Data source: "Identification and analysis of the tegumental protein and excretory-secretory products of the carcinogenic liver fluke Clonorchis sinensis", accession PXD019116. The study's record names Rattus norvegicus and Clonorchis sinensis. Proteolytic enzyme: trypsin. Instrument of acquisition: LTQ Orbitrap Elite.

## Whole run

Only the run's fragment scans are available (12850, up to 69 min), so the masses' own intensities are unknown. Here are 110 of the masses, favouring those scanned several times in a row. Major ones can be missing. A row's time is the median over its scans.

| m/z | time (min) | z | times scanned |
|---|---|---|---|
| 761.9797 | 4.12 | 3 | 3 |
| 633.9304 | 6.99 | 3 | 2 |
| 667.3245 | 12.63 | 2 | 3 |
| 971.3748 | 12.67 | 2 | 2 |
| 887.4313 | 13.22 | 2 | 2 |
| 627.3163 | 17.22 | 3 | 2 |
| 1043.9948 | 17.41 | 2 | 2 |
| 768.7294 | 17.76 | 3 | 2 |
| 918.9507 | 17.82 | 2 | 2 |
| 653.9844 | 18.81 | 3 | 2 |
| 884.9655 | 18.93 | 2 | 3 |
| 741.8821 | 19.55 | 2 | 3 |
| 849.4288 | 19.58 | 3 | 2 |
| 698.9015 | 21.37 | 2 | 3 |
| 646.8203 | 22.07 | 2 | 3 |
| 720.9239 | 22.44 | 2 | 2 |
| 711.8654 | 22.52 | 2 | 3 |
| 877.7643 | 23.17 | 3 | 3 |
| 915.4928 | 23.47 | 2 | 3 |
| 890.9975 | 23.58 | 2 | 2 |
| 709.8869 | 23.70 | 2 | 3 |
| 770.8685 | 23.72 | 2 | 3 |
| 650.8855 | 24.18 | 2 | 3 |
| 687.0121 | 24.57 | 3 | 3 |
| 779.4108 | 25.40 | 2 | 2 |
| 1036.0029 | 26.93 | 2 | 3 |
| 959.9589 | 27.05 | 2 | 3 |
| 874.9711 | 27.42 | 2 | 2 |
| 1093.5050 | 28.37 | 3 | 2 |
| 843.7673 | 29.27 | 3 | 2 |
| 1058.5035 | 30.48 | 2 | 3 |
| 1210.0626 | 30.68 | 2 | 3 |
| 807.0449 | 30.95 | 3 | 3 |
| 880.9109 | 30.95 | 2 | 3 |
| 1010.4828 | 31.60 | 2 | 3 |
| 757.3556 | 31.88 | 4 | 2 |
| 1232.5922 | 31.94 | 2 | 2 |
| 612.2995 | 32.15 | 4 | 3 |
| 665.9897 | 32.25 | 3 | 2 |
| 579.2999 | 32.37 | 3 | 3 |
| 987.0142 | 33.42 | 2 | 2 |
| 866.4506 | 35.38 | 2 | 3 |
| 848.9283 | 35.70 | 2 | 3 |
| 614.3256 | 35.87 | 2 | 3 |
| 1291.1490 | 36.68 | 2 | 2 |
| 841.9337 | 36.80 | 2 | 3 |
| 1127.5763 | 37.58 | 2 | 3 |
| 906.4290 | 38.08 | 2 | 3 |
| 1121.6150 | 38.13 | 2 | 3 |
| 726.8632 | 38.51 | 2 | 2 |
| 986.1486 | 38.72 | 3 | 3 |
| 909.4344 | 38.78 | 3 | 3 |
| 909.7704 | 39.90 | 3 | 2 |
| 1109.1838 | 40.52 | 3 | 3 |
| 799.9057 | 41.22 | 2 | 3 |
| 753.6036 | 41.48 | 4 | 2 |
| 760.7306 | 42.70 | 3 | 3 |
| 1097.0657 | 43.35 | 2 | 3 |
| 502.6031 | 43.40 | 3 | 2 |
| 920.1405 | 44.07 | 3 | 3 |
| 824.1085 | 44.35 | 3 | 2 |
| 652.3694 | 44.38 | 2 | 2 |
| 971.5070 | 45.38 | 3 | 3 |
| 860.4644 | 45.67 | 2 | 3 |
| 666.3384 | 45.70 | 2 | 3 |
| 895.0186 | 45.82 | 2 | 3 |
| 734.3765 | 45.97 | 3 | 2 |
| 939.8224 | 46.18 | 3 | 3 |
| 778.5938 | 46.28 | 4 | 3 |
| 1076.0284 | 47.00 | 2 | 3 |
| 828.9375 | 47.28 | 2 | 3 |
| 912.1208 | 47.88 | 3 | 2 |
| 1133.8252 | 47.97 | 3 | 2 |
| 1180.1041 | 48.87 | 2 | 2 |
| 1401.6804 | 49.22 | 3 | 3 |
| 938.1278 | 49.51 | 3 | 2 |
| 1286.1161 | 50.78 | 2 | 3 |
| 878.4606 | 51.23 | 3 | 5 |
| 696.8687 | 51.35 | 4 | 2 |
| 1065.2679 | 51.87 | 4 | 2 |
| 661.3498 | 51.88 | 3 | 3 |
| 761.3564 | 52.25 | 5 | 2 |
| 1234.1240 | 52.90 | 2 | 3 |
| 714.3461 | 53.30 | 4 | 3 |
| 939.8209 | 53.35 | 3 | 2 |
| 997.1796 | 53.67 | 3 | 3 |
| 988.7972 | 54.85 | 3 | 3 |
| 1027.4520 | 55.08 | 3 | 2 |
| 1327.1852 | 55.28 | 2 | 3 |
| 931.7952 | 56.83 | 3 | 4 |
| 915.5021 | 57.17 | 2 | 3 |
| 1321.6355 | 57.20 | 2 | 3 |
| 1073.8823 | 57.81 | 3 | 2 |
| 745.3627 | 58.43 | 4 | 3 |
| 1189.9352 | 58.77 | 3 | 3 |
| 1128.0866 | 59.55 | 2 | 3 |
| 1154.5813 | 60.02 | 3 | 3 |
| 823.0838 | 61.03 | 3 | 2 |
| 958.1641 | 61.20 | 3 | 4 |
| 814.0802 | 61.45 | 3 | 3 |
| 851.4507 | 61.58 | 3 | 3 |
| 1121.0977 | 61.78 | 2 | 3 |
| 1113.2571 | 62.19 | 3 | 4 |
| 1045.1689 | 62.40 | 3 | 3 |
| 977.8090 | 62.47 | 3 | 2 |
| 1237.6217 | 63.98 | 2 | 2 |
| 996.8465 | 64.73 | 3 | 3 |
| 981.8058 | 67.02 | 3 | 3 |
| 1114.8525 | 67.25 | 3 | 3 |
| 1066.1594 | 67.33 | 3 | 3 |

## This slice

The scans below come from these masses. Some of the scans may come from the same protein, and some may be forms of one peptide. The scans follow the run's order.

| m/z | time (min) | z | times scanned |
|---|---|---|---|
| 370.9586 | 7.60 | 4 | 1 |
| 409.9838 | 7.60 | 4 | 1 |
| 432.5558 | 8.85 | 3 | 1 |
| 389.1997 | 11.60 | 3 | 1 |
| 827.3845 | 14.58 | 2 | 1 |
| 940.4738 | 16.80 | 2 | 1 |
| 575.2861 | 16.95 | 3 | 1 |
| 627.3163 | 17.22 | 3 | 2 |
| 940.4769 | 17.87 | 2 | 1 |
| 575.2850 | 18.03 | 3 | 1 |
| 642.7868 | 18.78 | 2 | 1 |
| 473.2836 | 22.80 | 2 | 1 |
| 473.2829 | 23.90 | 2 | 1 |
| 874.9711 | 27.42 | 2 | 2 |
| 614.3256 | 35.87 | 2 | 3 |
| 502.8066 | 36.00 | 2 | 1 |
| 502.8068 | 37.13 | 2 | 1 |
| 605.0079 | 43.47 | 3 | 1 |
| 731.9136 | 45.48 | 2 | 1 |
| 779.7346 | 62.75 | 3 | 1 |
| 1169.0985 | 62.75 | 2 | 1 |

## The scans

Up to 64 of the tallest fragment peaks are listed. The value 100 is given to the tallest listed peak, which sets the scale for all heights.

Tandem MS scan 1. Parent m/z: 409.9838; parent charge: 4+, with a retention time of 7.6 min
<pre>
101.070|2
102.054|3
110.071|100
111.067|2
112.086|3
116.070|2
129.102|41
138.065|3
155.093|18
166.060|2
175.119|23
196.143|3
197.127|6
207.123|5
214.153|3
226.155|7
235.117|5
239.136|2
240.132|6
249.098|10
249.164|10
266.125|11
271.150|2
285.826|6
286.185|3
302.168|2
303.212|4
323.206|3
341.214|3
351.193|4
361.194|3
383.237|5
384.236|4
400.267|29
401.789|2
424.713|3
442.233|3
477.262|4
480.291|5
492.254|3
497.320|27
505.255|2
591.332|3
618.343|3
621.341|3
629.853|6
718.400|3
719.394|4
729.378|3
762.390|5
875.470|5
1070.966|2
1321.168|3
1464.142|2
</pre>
Peak annotations: y1 +R at 175.119; y2 +K at 303.212; y3 +P at 400.267; y4 +P at 497.320; y4(2+) at 249.164; y11(2+) at 629.853; b2 +HQ at 266.125; b8(2+) at 442.233; y2-NH3 at 286.185; y3-NH3 at 383.237; y4-NH3 at 480.291; y11-NH3(2+) at 621.341; b2-NH3 at 249.098; b3-H2O at 361.194; b7-NH3 at 729.378; int PH-CO at 207.123; int KP at 226.155; int PH at 235.117; int GGR at 271.150; int KPP at 323.206; int LGGR at 384.236; int PHEK at 492.254; imm. Q at 101.070; imm. E at 102.054; imm. H at 110.071; imm. R-NH3 at 112.086
Top hit: HQLGGRPHEKPPKR
Reliability: probable

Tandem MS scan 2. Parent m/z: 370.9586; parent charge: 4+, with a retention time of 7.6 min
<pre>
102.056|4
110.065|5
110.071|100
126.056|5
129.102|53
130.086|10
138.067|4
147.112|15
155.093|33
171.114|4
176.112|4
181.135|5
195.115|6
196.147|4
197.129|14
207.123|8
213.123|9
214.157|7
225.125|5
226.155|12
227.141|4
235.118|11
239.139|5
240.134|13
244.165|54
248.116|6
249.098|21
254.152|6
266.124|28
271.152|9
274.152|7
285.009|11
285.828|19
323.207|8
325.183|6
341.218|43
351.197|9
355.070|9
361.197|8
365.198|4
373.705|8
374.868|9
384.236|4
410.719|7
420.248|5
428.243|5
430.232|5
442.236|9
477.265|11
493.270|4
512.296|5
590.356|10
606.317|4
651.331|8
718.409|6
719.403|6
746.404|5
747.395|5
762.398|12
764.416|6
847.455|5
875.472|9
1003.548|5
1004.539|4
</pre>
Relative to scan 1, this peptide measures about 156.10 Da lighter. Recurring here: that scan's b2 and b8(2+). Shifted by that mass, divided by the ion's charge: that scan's y2 to 147.112 (y1 here), y3 to 244.165 (y2 here), y4 to 341.218 (y3 here), y4(2+) to 171.114 (y3(2+) here).
Peak annotations: y1 +K at 147.112; y2 +P at 244.165; y3 +P at 341.218; y3(2+) at 171.114; b2 +HQ at 266.124; b6(2+) at 325.183; b7 +P at 746.404; b7(2+) at 373.705; b8(2+) +H at 442.236; y1-H2O at 129.102; y1-NH3 at 130.086; y2-H2O at 226.155; y2-NH3 at 227.141; y3-H2O at 323.207; b2-H2O at 248.116; b2-NH3 at 249.098; b3-H2O at 361.197; a7 at 718.409; int PH-CO at 207.123; int PH at 235.118; int GGR at 271.152; int LGGR at 384.236; imm. E at 102.056; imm. H at 110.071
Top hit: HQLGGRPHEKPPK
Reliability: secure

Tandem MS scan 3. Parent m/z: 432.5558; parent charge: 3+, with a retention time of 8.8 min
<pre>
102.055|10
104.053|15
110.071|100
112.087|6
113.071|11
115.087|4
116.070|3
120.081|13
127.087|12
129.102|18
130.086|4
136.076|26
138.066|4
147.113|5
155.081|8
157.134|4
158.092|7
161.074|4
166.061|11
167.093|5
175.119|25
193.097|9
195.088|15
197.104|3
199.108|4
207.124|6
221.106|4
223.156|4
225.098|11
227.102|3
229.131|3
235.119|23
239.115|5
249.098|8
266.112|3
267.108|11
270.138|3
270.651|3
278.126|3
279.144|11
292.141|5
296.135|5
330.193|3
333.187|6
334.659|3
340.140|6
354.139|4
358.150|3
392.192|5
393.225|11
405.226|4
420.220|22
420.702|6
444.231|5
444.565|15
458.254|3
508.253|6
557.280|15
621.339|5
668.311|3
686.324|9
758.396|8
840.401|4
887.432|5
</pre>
Peak annotations: y1 +R at 175.119; y3 +AF at 393.225; y4 +D at 508.253; y5 +I at 621.339; y6 +H at 758.396; y7 +E at 887.432; y1-NH3 at 158.092; a2 at 157.134; int ASH-H2O at 278.126; int ASH at 296.135; int SHE at 354.139; imm. E at 102.055; imm. H at 110.071; imm. R-NH3 at 112.087; imm. F at 120.081
Top hit: IASHEHIDAFR
Reliability: probable

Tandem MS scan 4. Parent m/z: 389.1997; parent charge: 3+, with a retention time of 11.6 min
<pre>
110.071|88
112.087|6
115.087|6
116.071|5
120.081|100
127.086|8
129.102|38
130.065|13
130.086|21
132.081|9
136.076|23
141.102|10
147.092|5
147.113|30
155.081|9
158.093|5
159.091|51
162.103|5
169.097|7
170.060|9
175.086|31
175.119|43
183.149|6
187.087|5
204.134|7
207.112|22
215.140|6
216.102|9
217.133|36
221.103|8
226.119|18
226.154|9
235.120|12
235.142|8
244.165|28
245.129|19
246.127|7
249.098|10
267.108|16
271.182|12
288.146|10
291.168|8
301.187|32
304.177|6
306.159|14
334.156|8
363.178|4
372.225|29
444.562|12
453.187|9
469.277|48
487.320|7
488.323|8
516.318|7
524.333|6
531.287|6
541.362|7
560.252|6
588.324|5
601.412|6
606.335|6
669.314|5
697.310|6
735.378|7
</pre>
Peak annotations: y1 +K at 147.113; y2 +P at 244.165; y3 +G at 301.187; y4 +A at 372.225; y5 +P at 469.277; y5(2+) at 235.142; y6 +H at 606.335; y7 +E at 735.378; b2 +PF at 245.129; b4 +WE at 560.252; b5 +H at 697.310; y1-H2O at 129.102; y1-NH3 at 130.086; y2-H2O at 226.154; a2 at 217.133; a5 at 669.314; int GP-CO at 127.086; int PA-CO at 141.102; int GP at 155.081; int PA at 169.097; int PAG at 226.119; int HP at 235.120; int EH-H2O at 249.098; int EH at 267.108; int FW-CO at 306.159; int FW at 334.156; int HPAG at 363.178; int WEH at 453.187; imm. H at 110.071; imm. F at 120.081; imm. W at 159.091
Top hit: PFWEHPAGPK
Reliability: secure

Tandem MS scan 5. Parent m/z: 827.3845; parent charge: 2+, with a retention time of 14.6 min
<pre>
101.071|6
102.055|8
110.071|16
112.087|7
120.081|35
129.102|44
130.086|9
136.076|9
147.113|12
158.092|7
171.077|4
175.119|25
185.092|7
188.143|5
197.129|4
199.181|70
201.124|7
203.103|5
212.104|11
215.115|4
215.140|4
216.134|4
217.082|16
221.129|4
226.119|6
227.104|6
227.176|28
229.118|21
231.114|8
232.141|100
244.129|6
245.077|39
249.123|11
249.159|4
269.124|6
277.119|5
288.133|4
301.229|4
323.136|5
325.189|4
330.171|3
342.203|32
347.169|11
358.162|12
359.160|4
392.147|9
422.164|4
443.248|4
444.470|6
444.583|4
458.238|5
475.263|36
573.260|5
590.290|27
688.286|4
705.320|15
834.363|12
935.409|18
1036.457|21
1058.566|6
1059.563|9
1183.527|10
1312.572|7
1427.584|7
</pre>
Peak annotations: y1 +R at 175.119; y2 +G at 232.141; y3 +D at 347.169; y4 +K at 475.263; y5 +D at 590.290; y6 +D at 705.320; y7 +E at 834.363; y8 +T at 935.409; y9 +T at 1036.457; y10 +F at 1183.527; y11 +E at 1312.572; y12 +D at 1427.584; b2 +LL at 227.176; b3 +D at 342.203; y1-NH3 at 158.092; y2-NH3 at 215.115; y4-NH3 at 458.238; y5-NH3 at 573.260; y6-NH3 at 688.286; a2 at 199.181; int TT-H2O at 185.092; int LD-CO at 201.124; int TT at 203.103; int DK-CO at 216.134; int DE-CO at 217.082; int FT-CO at 221.129; int LD at 229.118; int FT-H2O at 231.114; int DK at 244.129; int DE at 245.077; int FT at 249.123; int EF at 277.119; int LDE at 358.162; int DDK at 359.160; int DEF at 392.147; imm. E at 102.055; imm. R-NH3 at 112.087; imm. F at 120.081
Top hit: LLDEFTTEDDKDGR
Reliability: secure

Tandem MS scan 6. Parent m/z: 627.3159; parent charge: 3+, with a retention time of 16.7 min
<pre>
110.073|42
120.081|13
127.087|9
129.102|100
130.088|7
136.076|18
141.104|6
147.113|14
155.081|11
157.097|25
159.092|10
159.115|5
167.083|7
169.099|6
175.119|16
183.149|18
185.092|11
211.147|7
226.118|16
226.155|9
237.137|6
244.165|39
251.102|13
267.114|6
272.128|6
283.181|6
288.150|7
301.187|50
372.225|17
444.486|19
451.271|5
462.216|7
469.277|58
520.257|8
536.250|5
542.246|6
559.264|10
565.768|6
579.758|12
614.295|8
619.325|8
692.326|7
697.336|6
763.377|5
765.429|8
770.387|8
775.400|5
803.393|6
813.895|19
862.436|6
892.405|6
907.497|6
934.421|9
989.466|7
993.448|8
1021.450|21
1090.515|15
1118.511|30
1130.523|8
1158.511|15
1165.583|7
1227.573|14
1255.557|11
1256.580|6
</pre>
Against scan 4, this peptide measures about 714.35 Da heavier. Shared peaks include scan 4's y1, y2, y3, y4 and y5.
Peak annotations: y1 +K at 147.113; y2 +P at 244.165; y3 +G at 301.187; y4 +A at 372.225; y5 +P at 469.277; y10 at 1165.583; y13(2+) +SMR at 770.387; y14(2+) +S at 813.895; b2 +GV at 157.097; y1-NH3 at 130.088; b7-H2O at 697.336; b11-H2O at 1256.580; a2 at 129.102; a3 at 226.155; int GP-CO at 127.087; int GP at 155.081; int PS-H2O at 167.083; int PS at 185.092; int PAG at 226.118; int MR at 288.150; int SSMR at 462.216; int PSSMR at 559.264; imm. H at 110.073; imm. F at 120.081; imm. W at 159.092
Top hit: GVPSSMRPFWEHPAGPK
Reliability: secure

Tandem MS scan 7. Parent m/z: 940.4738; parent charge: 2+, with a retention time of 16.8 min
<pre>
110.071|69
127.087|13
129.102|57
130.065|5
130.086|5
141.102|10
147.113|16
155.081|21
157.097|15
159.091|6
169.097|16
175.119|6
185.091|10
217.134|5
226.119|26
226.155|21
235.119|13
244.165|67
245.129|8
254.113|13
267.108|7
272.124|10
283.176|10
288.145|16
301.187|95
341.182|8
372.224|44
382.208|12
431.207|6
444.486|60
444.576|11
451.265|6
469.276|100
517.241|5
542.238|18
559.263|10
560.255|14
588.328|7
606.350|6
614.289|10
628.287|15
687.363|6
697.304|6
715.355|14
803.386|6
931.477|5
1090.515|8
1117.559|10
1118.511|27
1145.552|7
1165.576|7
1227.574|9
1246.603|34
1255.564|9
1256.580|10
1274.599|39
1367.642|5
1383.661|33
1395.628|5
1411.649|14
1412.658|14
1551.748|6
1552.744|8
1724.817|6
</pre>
Same neutral mass as scan 6, in a different charge state and at about the same time. Recurring here: that scan's b2, y1, y2, y3, y4, y5 and y10.
Peak annotations: y1 +K at 147.113; y2 +P at 244.165; y3 +G at 301.187; y4 +A at 372.224; y5 +P at 469.276; y10 at 1165.576; b2 +GV at 157.097; b4 +PS at 341.182; b7 +SMR at 715.355; b10 +PFW at 1145.552; b11 +E at 1274.599; b12 +H at 1411.649; y1-NH3 at 130.086; y3-H2O at 283.176; b11-H2O at 1256.580; a2 at 129.102; a3 at 226.155; a7 at 687.363; a10 at 1117.559; a11 at 1246.603; a12 at 1383.661; int GP-CO at 127.087; int PA-CO at 141.102; int GP at 155.081; int PA at 169.097; int PS at 185.091; int PF-CO at 217.134; int PAG at 226.119; int HP at 235.119; int PF at 245.129; int PSS-H2O at 254.113; int EH at 267.108; int PSS at 272.124; int PFW at 431.207; int PSSMR at 559.263; int PFWEH at 697.304; imm. H at 110.071; imm. W at 159.091; b12 isotope at 1412.658
Top hit: GVPSSMRPFWEHPAGPK
Reliability: secure

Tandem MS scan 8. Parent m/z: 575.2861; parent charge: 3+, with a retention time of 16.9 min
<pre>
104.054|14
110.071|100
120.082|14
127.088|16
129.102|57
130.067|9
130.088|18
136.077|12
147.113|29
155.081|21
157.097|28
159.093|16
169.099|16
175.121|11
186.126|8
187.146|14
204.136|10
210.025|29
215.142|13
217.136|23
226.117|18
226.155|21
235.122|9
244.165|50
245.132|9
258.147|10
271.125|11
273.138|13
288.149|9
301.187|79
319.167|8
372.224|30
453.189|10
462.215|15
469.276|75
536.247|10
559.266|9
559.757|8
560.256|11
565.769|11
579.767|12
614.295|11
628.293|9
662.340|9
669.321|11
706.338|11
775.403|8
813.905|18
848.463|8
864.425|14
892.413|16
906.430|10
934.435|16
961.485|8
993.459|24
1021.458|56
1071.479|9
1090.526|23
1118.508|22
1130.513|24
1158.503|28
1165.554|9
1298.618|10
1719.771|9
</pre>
Compared with scan 6, this peptide measures about 156.09 Da lighter. The peaks in common include that scan's y1, y2, y3, y4 and y5.
Peak annotations: y1 +K at 147.113; y2 +P at 244.165; y3 +G at 301.187; y4 +A at 372.224; y5 +P at 469.276; b5 at 559.266; b9 at 1118.508; b9(2+) at 559.757; b10(2+) +H at 628.293; y1-H2O at 129.102; y1-NH3 at 130.088; y2-H2O at 226.155; a2 at 157.097; int GP-CO at 127.088; int GP at 155.081; int PA at 169.099; int PAG at 226.117; int MR at 288.149; int WEH at 453.189; int SSMR at 462.215; imm. M at 104.054; imm. H at 110.071; imm. F at 120.082; imm. W at 159.093; b9(2+) isotope at 560.256
Top hit: PSSMRPFWEHPAGPK
Reliability: secure

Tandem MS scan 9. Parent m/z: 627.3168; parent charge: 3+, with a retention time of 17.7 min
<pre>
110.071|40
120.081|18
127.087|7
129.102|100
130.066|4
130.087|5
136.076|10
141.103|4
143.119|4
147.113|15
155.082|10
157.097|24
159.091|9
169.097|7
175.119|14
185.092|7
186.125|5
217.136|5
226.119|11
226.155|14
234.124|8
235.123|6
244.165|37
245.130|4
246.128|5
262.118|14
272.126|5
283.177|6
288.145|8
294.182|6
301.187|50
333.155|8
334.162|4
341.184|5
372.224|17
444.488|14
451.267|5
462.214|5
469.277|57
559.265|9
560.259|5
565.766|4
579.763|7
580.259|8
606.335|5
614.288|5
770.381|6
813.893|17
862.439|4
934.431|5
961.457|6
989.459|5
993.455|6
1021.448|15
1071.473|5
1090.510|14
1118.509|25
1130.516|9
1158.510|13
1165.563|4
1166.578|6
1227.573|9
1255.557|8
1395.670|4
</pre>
Same precursor as scan 6. Shared peaks include scan 6's b2, y1, y2, y3, y4, y5, y13(2+) and y14(2+).
Peak annotations: y1 +K at 147.113; y2 +P at 244.165; y3 +G at 301.187; y4 +A at 372.224; y5 +P at 469.277; y6 +H at 606.335; y13(2+) at 770.381; y14(2+) +S at 813.893; b2 +GV at 157.097; b4 +PS at 341.184; y1-NH3 at 130.087; y3-H2O at 283.177; a2 at 129.102; a3 at 226.155; int GP-CO at 127.087; int PA-CO at 141.103; int GP at 155.082; int PA at 169.097; int PS at 185.092; int PF-CO at 217.136; int PAG at 226.119; int PF at 245.130; int PSS at 272.126; int SSMR at 462.214; int PSSMR at 559.265; imm. H at 110.071; imm. F at 120.081; imm. W at 159.091
Top hit: GVPSSMRPFWEHPAGPK
Reliability: secure

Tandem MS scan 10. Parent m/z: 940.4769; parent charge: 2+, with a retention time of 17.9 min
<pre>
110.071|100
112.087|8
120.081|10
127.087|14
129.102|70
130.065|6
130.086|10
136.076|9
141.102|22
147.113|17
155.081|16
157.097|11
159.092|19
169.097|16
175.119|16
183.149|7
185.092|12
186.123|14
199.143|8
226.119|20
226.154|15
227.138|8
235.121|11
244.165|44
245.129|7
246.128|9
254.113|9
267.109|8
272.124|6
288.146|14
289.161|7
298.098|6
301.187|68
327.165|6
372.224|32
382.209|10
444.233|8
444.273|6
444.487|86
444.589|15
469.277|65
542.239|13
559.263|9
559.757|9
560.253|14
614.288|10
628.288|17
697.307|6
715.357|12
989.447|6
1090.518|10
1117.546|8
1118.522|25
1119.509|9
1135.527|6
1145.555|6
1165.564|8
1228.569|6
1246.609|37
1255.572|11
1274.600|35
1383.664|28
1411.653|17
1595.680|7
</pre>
Same precursor as scan 7. Recurring here: scan 7's b10, b11, b12, y1, y2, y3, y4 and y5.
Peak annotations: y1 +K at 147.113; y2 +P at 244.165; y3 +G at 301.187; y4 +A at 372.224; y5 +P at 469.277; b2 +GV at 157.097; b7 at 715.357; b10 +PFW at 1145.555; b11 +E at 1274.600; b12 +H at 1411.653; y1-NH3 at 130.086; y2-NH3 at 227.138; a2 at 129.102; a3 at 226.154; a11 at 1246.609; a12 at 1383.664; int GP-CO at 127.087; int PA-CO at 141.102; int GP at 155.081; int PA at 169.097; int PS at 185.092; int PAG at 226.119; int HP at 235.121; int PF at 245.129; int PSS-H2O at 254.113; int EH at 267.109; int PSS at 272.124; int MR at 288.146; int PSSMR at 559.263; int PFWE at 560.253; int PFWEH at 697.307; imm. H at 110.071; imm. R-NH3 at 112.087; imm. F at 120.081; imm. W at 159.092
Top hit: GVPSSMRPFWEHPAGPK
Reliability: secure

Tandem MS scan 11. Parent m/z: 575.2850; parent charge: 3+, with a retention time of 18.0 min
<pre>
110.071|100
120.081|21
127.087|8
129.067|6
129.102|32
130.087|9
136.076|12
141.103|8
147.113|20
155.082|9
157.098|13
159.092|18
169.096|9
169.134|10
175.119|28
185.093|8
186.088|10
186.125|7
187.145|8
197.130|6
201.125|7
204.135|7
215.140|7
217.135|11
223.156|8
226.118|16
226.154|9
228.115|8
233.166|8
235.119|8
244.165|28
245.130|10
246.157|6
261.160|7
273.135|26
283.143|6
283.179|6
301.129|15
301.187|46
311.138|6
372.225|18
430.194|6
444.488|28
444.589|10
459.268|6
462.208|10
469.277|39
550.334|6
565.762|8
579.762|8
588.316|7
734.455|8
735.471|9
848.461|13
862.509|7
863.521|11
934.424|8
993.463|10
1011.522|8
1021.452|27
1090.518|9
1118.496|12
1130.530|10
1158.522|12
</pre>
Same precursor as scan 8. Shared peaks include that scan's b9, y1, y2, y3, y4 and y5.
Peak annotations: y1 +K at 147.113; y2 +P at 244.165; y3 +G at 301.187; y4 +A at 372.225; y5 +P at 469.277; b2 +PS at 185.093; b9 at 1118.496; y1-H2O at 129.102; y1-NH3 at 130.087; y2-H2O at 226.154; y3-H2O at 283.179; a2 at 157.098; a9 at 1090.518; int PAG at 226.118; imm. H at 110.071; imm. F at 120.081; imm. W at 159.092
Top hit: PSSMRPFWEHPAGPK
Reliability: secure

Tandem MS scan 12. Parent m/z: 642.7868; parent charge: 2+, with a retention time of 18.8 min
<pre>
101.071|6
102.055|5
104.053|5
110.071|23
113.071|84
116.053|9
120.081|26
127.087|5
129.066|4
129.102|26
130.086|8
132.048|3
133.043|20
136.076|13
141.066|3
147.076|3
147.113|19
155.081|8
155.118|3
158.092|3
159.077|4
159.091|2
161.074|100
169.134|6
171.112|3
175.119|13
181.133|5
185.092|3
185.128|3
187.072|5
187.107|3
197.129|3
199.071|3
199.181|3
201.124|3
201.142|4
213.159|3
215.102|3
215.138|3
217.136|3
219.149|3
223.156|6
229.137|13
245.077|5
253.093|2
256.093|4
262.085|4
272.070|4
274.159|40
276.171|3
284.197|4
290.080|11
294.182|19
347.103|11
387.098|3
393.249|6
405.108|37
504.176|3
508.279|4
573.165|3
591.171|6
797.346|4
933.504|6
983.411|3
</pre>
Peak annotations: no ion series assigned
Top hit: unknown

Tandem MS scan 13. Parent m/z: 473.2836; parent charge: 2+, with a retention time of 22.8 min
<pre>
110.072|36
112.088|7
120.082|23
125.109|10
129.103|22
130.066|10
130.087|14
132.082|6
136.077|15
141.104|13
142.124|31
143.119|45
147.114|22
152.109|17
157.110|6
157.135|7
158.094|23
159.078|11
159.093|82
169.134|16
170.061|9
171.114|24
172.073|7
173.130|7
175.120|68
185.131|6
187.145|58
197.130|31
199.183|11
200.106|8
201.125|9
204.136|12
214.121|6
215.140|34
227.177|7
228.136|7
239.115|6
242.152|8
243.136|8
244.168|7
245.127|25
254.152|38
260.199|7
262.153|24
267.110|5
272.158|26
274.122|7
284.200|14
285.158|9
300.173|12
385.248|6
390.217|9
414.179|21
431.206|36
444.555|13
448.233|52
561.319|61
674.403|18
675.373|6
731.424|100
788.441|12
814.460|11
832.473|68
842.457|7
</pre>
Peak annotations: y1 +R at 175.120; y2 +S at 262.153; y3 +W at 448.233; y4 +I at 561.319; y5 +L at 674.403; y6 +G at 731.424; y7 +T at 832.473; b2 +LT at 215.140; b4 +GL at 385.248; y1-H2O at 157.110; y1-NH3 at 158.094; y2-NH3 at 245.127; y3-NH3 at 431.206; y7-H2O at 814.460; b2-H2O at 197.130; b3-H2O at 254.152; a2 at 187.145; a3 at 244.168; int GL-CO at 143.119; int TG at 159.078; int GL at 171.114; int LI-CO at 199.183; int LI at 227.177; int WS at 274.122; int GLI at 284.200; int IW at 300.173; imm. R-NH3 at 112.088; imm. W at 159.093
Top hit: LTGLIWSR
Reliability: secure

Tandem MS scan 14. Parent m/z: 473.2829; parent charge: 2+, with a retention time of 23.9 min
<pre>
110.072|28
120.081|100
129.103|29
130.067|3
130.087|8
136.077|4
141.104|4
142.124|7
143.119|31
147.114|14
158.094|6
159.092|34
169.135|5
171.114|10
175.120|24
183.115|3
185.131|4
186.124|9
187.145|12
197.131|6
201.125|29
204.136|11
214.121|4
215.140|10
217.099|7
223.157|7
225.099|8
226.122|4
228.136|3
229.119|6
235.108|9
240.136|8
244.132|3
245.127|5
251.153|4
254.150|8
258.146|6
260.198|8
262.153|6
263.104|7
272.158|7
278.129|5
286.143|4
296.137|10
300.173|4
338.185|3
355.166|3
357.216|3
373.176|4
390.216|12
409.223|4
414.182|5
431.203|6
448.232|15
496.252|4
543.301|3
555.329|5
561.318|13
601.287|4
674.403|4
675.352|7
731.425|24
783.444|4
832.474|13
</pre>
The same precursor as scan 13. Recurring here: that scan's b2, y1, y2, y3, y4, y5, y6 and y7.
Peak annotations: y1 +R at 175.120; y2 +S at 262.153; y3 +W at 448.232; y4 +I at 561.318; y5 +L at 674.403; y6 +G at 731.425; y7 +T at 832.474; b2 +LT at 215.140; b3 +G at 272.158; y1-NH3 at 158.094; y2-NH3 at 245.127; y3-NH3 at 431.203; y4-H2O at 543.301; y6-H2O(2+) at 357.216; b2-H2O at 197.131; b3-H2O at 254.150; a2 at 187.145; imm. W at 159.092
Top hit: LTGLIWSR
Reliability: secure

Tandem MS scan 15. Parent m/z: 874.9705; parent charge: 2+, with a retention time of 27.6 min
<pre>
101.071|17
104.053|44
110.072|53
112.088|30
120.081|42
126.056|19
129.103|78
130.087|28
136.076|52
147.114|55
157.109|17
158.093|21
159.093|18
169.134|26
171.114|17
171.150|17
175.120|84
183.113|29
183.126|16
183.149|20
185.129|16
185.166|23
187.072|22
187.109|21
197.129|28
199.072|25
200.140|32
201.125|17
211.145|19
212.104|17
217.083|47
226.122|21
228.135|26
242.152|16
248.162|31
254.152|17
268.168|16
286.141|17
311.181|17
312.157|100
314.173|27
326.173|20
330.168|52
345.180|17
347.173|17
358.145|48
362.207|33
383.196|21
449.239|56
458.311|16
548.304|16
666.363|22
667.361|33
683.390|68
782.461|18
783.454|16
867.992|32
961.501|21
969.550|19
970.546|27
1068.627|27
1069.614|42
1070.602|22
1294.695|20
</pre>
Peak annotations: no ion series assigned
Top hit: unidentified

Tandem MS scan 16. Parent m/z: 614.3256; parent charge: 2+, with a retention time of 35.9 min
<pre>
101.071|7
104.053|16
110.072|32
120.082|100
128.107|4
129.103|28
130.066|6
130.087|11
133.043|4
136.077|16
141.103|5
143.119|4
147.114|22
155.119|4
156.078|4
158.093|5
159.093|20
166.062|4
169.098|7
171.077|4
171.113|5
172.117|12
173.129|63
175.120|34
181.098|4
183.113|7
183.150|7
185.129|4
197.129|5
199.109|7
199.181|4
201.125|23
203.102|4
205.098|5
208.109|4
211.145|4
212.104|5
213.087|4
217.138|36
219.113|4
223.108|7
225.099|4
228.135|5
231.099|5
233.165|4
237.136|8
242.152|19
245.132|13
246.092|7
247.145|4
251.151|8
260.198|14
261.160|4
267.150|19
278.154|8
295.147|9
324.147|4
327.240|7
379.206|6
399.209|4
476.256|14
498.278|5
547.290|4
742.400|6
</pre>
Peak annotations: y1 +K at 147.114; y2 +M at 278.154; y3 +T at 379.206; y4 +P at 476.256; y5 +A at 547.290; b2 +TV at 201.125; y1-H2O at 129.103; y1-NH3 at 130.087; b2-H2O at 183.113; a2 at 173.129; int AP-CO at 141.103; int AP at 169.098; int PT-CO at 171.113; int PT-H2O at 181.098; int PT at 199.109; int VF at 247.145; int FF-CO at 267.150; int FF at 295.147; imm. M at 104.053; imm. F at 120.082; imm. W at 159.093
Top hit: TVFFWAPTMK
Reliability: probable

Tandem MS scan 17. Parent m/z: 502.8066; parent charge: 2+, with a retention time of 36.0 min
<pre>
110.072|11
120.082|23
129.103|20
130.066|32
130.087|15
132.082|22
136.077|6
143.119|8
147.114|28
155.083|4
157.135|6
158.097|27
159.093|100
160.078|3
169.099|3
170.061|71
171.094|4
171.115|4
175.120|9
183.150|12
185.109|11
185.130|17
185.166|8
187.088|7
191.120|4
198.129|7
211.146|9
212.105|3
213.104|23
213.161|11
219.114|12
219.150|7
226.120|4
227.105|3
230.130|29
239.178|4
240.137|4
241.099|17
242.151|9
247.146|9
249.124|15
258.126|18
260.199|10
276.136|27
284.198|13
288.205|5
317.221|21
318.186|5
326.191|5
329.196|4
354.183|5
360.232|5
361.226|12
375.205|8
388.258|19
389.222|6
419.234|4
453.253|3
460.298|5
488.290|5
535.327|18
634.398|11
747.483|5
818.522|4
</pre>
Peak annotations: y1 +K at 147.114; y2 +I at 260.199; y3 +G at 317.221; y4 +A at 388.258; y5 +F at 535.327; y6 +V at 634.398; y7 +L at 747.483; y8 +A at 818.522; b2 +WA at 258.126; y1-H2O at 129.103; y1-NH3 at 130.087; a2 at 230.130; int AGI at 242.151; int FAG at 276.136; int ALV at 284.198; int VFA at 318.186; int LVF at 360.232; int VFAG at 375.205; int FAGI at 389.222; imm. F at 120.082; imm. W at 159.093
Top hit: WALVFAGIK
Reliability: secure

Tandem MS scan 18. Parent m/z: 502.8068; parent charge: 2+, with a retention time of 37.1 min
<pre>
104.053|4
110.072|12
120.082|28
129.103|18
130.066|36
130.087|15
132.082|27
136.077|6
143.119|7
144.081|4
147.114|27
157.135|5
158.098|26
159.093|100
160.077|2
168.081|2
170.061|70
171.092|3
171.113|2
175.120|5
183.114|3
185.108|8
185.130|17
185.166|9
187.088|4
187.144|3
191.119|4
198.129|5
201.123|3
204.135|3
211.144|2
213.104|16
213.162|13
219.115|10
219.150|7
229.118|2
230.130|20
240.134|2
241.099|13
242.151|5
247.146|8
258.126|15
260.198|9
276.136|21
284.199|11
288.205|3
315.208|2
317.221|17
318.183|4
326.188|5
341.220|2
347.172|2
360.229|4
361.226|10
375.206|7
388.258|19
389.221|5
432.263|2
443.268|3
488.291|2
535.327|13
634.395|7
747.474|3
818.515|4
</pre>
The same precursor as scan 17. Recurring here: scan 17's y1, y2, y3, y4, y5, y6, y7 and y8.
Peak annotations: y1 +K at 147.114; y2 +I at 260.198; y3 +G at 317.221; y4 +A at 388.258; y5 +F at 535.327; y6 +V at 634.395; y7 +L at 747.474; y8 +A at 818.515; b2 +WA at 258.126; y1-H2O at 129.103; y1-NH3 at 130.087; a2 at 230.130; int AGI at 242.151; int FAG at 276.136; int ALV at 284.199; int VFA at 318.183; int LVF at 360.229; int VFAG at 375.206; int FAGI at 389.221; imm. F at 120.082; imm. W at 159.093
Top hit: WALVFAGIK
Reliability: secure

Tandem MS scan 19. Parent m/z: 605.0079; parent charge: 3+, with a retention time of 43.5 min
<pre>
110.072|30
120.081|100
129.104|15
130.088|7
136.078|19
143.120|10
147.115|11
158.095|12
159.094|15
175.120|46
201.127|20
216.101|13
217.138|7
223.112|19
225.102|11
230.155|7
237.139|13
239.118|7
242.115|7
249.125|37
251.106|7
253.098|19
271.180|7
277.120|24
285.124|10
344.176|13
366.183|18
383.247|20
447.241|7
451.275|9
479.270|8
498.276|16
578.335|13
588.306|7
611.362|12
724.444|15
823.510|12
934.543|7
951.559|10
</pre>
Peak annotations: y1 +K at 147.115; y3 +HV at 383.247; y4 +D at 498.276; y5 +I at 611.362; y6 +L at 724.444; y7 +V at 823.510; y8 +Q at 951.559; b2 +FE at 277.120; y1-H2O at 129.104; y1-NH3 at 130.088; y8-NH3 at 934.543; a2 at 249.125; int NT at 216.101; int DH-CO at 225.102; int HV at 237.139; int DH at 253.098; int IDH at 366.183; int LIDH at 479.270; imm. H at 110.072; imm. F at 120.081
Top hit: FEVNTSAIQVLIDHVK
Reliability: secure

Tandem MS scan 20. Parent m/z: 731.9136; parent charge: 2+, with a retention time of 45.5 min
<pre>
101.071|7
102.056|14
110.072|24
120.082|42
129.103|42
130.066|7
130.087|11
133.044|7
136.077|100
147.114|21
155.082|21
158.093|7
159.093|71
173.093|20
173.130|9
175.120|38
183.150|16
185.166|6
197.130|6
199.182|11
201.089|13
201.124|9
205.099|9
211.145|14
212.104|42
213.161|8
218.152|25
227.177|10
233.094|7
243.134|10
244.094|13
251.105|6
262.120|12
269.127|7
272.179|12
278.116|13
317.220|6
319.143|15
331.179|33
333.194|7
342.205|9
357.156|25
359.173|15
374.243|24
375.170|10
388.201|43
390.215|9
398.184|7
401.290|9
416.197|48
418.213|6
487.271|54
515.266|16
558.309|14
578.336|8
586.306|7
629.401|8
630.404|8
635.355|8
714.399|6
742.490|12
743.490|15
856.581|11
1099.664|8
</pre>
Peak annotations: y1 +R at 175.120; y3 +LI at 401.290; y5 +VE at 629.401; y6 +L at 742.490; b2 +EA at 201.089; y1-NH3 at 158.093; a1 at 102.056; a2 at 173.093; imm. Y at 136.077; y5 isotope at 630.404; y6 isotope at 743.490
Top hit: EAYNEILVELIR isolated at M+1
Reliability: uncertain

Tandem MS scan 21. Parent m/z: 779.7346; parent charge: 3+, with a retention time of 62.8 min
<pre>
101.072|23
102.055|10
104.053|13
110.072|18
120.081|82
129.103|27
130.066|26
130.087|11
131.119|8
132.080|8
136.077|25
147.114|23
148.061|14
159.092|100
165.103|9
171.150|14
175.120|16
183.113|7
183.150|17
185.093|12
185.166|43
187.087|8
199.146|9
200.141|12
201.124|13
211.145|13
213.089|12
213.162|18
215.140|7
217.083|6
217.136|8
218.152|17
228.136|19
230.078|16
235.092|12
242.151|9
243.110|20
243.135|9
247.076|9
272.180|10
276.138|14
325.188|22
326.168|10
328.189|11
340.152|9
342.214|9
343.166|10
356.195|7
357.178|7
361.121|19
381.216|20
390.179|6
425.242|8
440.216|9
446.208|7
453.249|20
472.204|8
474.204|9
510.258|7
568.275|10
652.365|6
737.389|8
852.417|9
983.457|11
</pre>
Peak annotations: y1 +K at 147.114; y2 +A at 218.152; y3 +Y at 381.216; y4 +E at 510.258; y6 +NL at 737.389; y7 +D at 852.417; y8 +M at 983.457; b2 +IV at 213.162; b3 +D at 328.189; b4 +P at 425.242; b6 +LN at 652.365; y1-H2O at 129.103; y1-NH3 at 130.087; y2-H2O at 200.141; y2-NH3 at 201.124; a2 at 185.166; int PL-CO at 183.150; int DP-CO at 185.093; int PL at 211.145; int DP at 213.089; int LE-CO at 215.140; int LN at 228.136; int DN at 230.078; int NQ at 243.110; int LE at 243.135; int MD at 247.076; int QF at 276.138; int PLN at 325.188; int DNL at 343.166; int LNQ at 356.195; int NLE at 357.178; int MDN at 361.121; int NQF at 390.179; int DPLN at 440.216; int PLNQ at 453.249; int DNLE at 472.204; int IMDN at 474.204; imm. Q at 101.072; imm. E at 102.055; imm. M at 104.053; imm. F at 120.081; imm. Y at 136.077; imm. W at 159.092
Top hit: IVDPLNQFQWIMDNLEYAK
Reliability: secure

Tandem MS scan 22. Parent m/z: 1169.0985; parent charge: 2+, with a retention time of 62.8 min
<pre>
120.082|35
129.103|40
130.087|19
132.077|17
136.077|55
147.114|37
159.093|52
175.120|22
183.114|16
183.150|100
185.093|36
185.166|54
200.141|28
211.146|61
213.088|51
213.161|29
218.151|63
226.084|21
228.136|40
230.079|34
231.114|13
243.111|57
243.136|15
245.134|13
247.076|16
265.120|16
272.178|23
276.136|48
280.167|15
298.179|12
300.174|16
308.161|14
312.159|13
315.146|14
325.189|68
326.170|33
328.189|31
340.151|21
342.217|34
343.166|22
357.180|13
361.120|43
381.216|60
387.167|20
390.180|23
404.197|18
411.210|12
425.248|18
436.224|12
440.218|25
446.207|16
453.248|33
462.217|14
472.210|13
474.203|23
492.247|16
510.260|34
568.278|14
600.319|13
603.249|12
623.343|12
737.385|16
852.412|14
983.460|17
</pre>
The same neutral mass as scan 21, in a different charge state and at about the same time. Recurring here: scan 21's b3, y1, y2, y3, y4, y6, y7 and y8.
Peak annotations: y1 +K at 147.114; y2 +A at 218.151; y3 +Y at 381.216; y4 +E at 510.260; y5 +L at 623.343; y6 +N at 737.385; y7 +D at 852.412; y8 +M at 983.460; b2 +IV at 213.161; b3 +D at 328.189; y1-H2O at 129.103; y1-NH3 at 130.087; y2-H2O at 200.141; y4-H2O at 492.247; a2 at 185.166; int VDP at 312.159; int PLN at 325.189; int DPL at 326.170; int DNL at 343.166; int NLE at 357.180; int MDN at 361.120; int NQF at 390.180; int QFQ at 404.197; int DPLN at 440.218; int PLNQ at 453.248; int FQW at 462.217; int DNLE at 472.210; int IMDN at 474.203; int PLNQF at 600.319; imm. F at 120.082; imm. Y at 136.077; imm. W at 159.093
Top hit: IVDPLNQFQWIMDNLEYAK
Reliability: secure

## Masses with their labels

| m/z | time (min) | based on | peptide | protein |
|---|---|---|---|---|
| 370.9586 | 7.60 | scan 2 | HQLGGRPHEKPPK | Acid sphingomyelinase-like phosphodiesterase 3a (A0A8T1N2E7) |
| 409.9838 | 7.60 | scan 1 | HQLGGRPHEKPPKR | Acid sphingomyelinase-like phosphodiesterase 3a (A0A8T1N2E7) |
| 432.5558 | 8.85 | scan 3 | IASHEHIDAFR | Acid sphingomyelinase-like phosphodiesterase 3a (A0A8T1N2E7) |
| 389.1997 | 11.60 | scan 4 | PFWEHPAGPK | Mitochondrial pyruvate carrier (A0A8T1ML74) |
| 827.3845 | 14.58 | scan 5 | LLDEFTTEDDKDGR | Acid sphingomyelinase-like phosphodiesterase 3a (A0A8T1N2E7) |
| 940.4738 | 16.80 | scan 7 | GVPSSMRPFWEHPAGPK | Mitochondrial pyruvate carrier (A0A8T1ML74) |
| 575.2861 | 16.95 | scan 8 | PSSMRPFWEHPAGPK | Mitochondrial pyruvate carrier (A0A8T1ML74) |
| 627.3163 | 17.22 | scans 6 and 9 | GVPSSMRPFWEHPAGPK | Mitochondrial pyruvate carrier (A0A8T1ML74) |
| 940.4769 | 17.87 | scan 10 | GVPSSMRPFWEHPAGPK | Mitochondrial pyruvate carrier (A0A8T1ML74) |
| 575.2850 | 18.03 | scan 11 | PSSMRPFWEHPAGPK | Mitochondrial pyruvate carrier (A0A8T1ML74) |
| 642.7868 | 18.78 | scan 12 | unlabelled | - |
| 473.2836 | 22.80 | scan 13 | LTGLIWSR | Mitochondrial pyruvate carrier (A0A8T1ML74) |
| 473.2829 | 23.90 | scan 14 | LTGLIWSR | Mitochondrial pyruvate carrier (A0A8T1ML74) |
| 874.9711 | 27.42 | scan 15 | unlabelled | - |
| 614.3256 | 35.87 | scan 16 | TVFFWAPTMK | Mitochondrial pyruvate carrier (A0A8T1ML74) |
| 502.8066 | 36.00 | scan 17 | WALVFAGIK | Mitochondrial pyruvate carrier (A0A8T1ML74) |
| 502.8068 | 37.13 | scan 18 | WALVFAGIK | Mitochondrial pyruvate carrier (A0A8T1ML74) |
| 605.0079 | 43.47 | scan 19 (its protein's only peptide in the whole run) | FEVNTSAIQVLIDHVK | Clathrin heavy chain (A0A8T1MF90) (rests on one peptide) |
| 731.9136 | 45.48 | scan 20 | EAYNEILVELIR isolated at M+1 (only a guess) | Acid sphingomyelinase-like phosphodiesterase 3a (A0A8T1N2E7), if the peptide is right |
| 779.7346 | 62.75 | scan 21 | IVDPLNQFQWIMDNLEYAK | Acid sphingomyelinase-like phosphodiesterase 3a (A0A8T1N2E7) |
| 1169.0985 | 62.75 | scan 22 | IVDPLNQFQWIMDNLEYAK | Acid sphingomyelinase-like phosphodiesterase 3a (A0A8T1N2E7) |

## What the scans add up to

- Scans 1, 2, 3, 5, 21 and 22: 5 peptides of Acid sphingomyelinase-like phosphodiesterase 3a (CSKR_113634, A0A8T1N2E7). These scans cover residues 210-228, 278-288, 374-387 and 394-407 of its 498 residues. Scan 20 may belong here too.
- Scans 4, 6, 7, 8, 9, 10, 11, 13, 14, 16, 17 and 18: 6 peptides of Mitochondrial pyruvate carrier (CSKR_101574, A0A8T1ML74). These scans cover residues 111-146 and 165-172 of its 214 residues.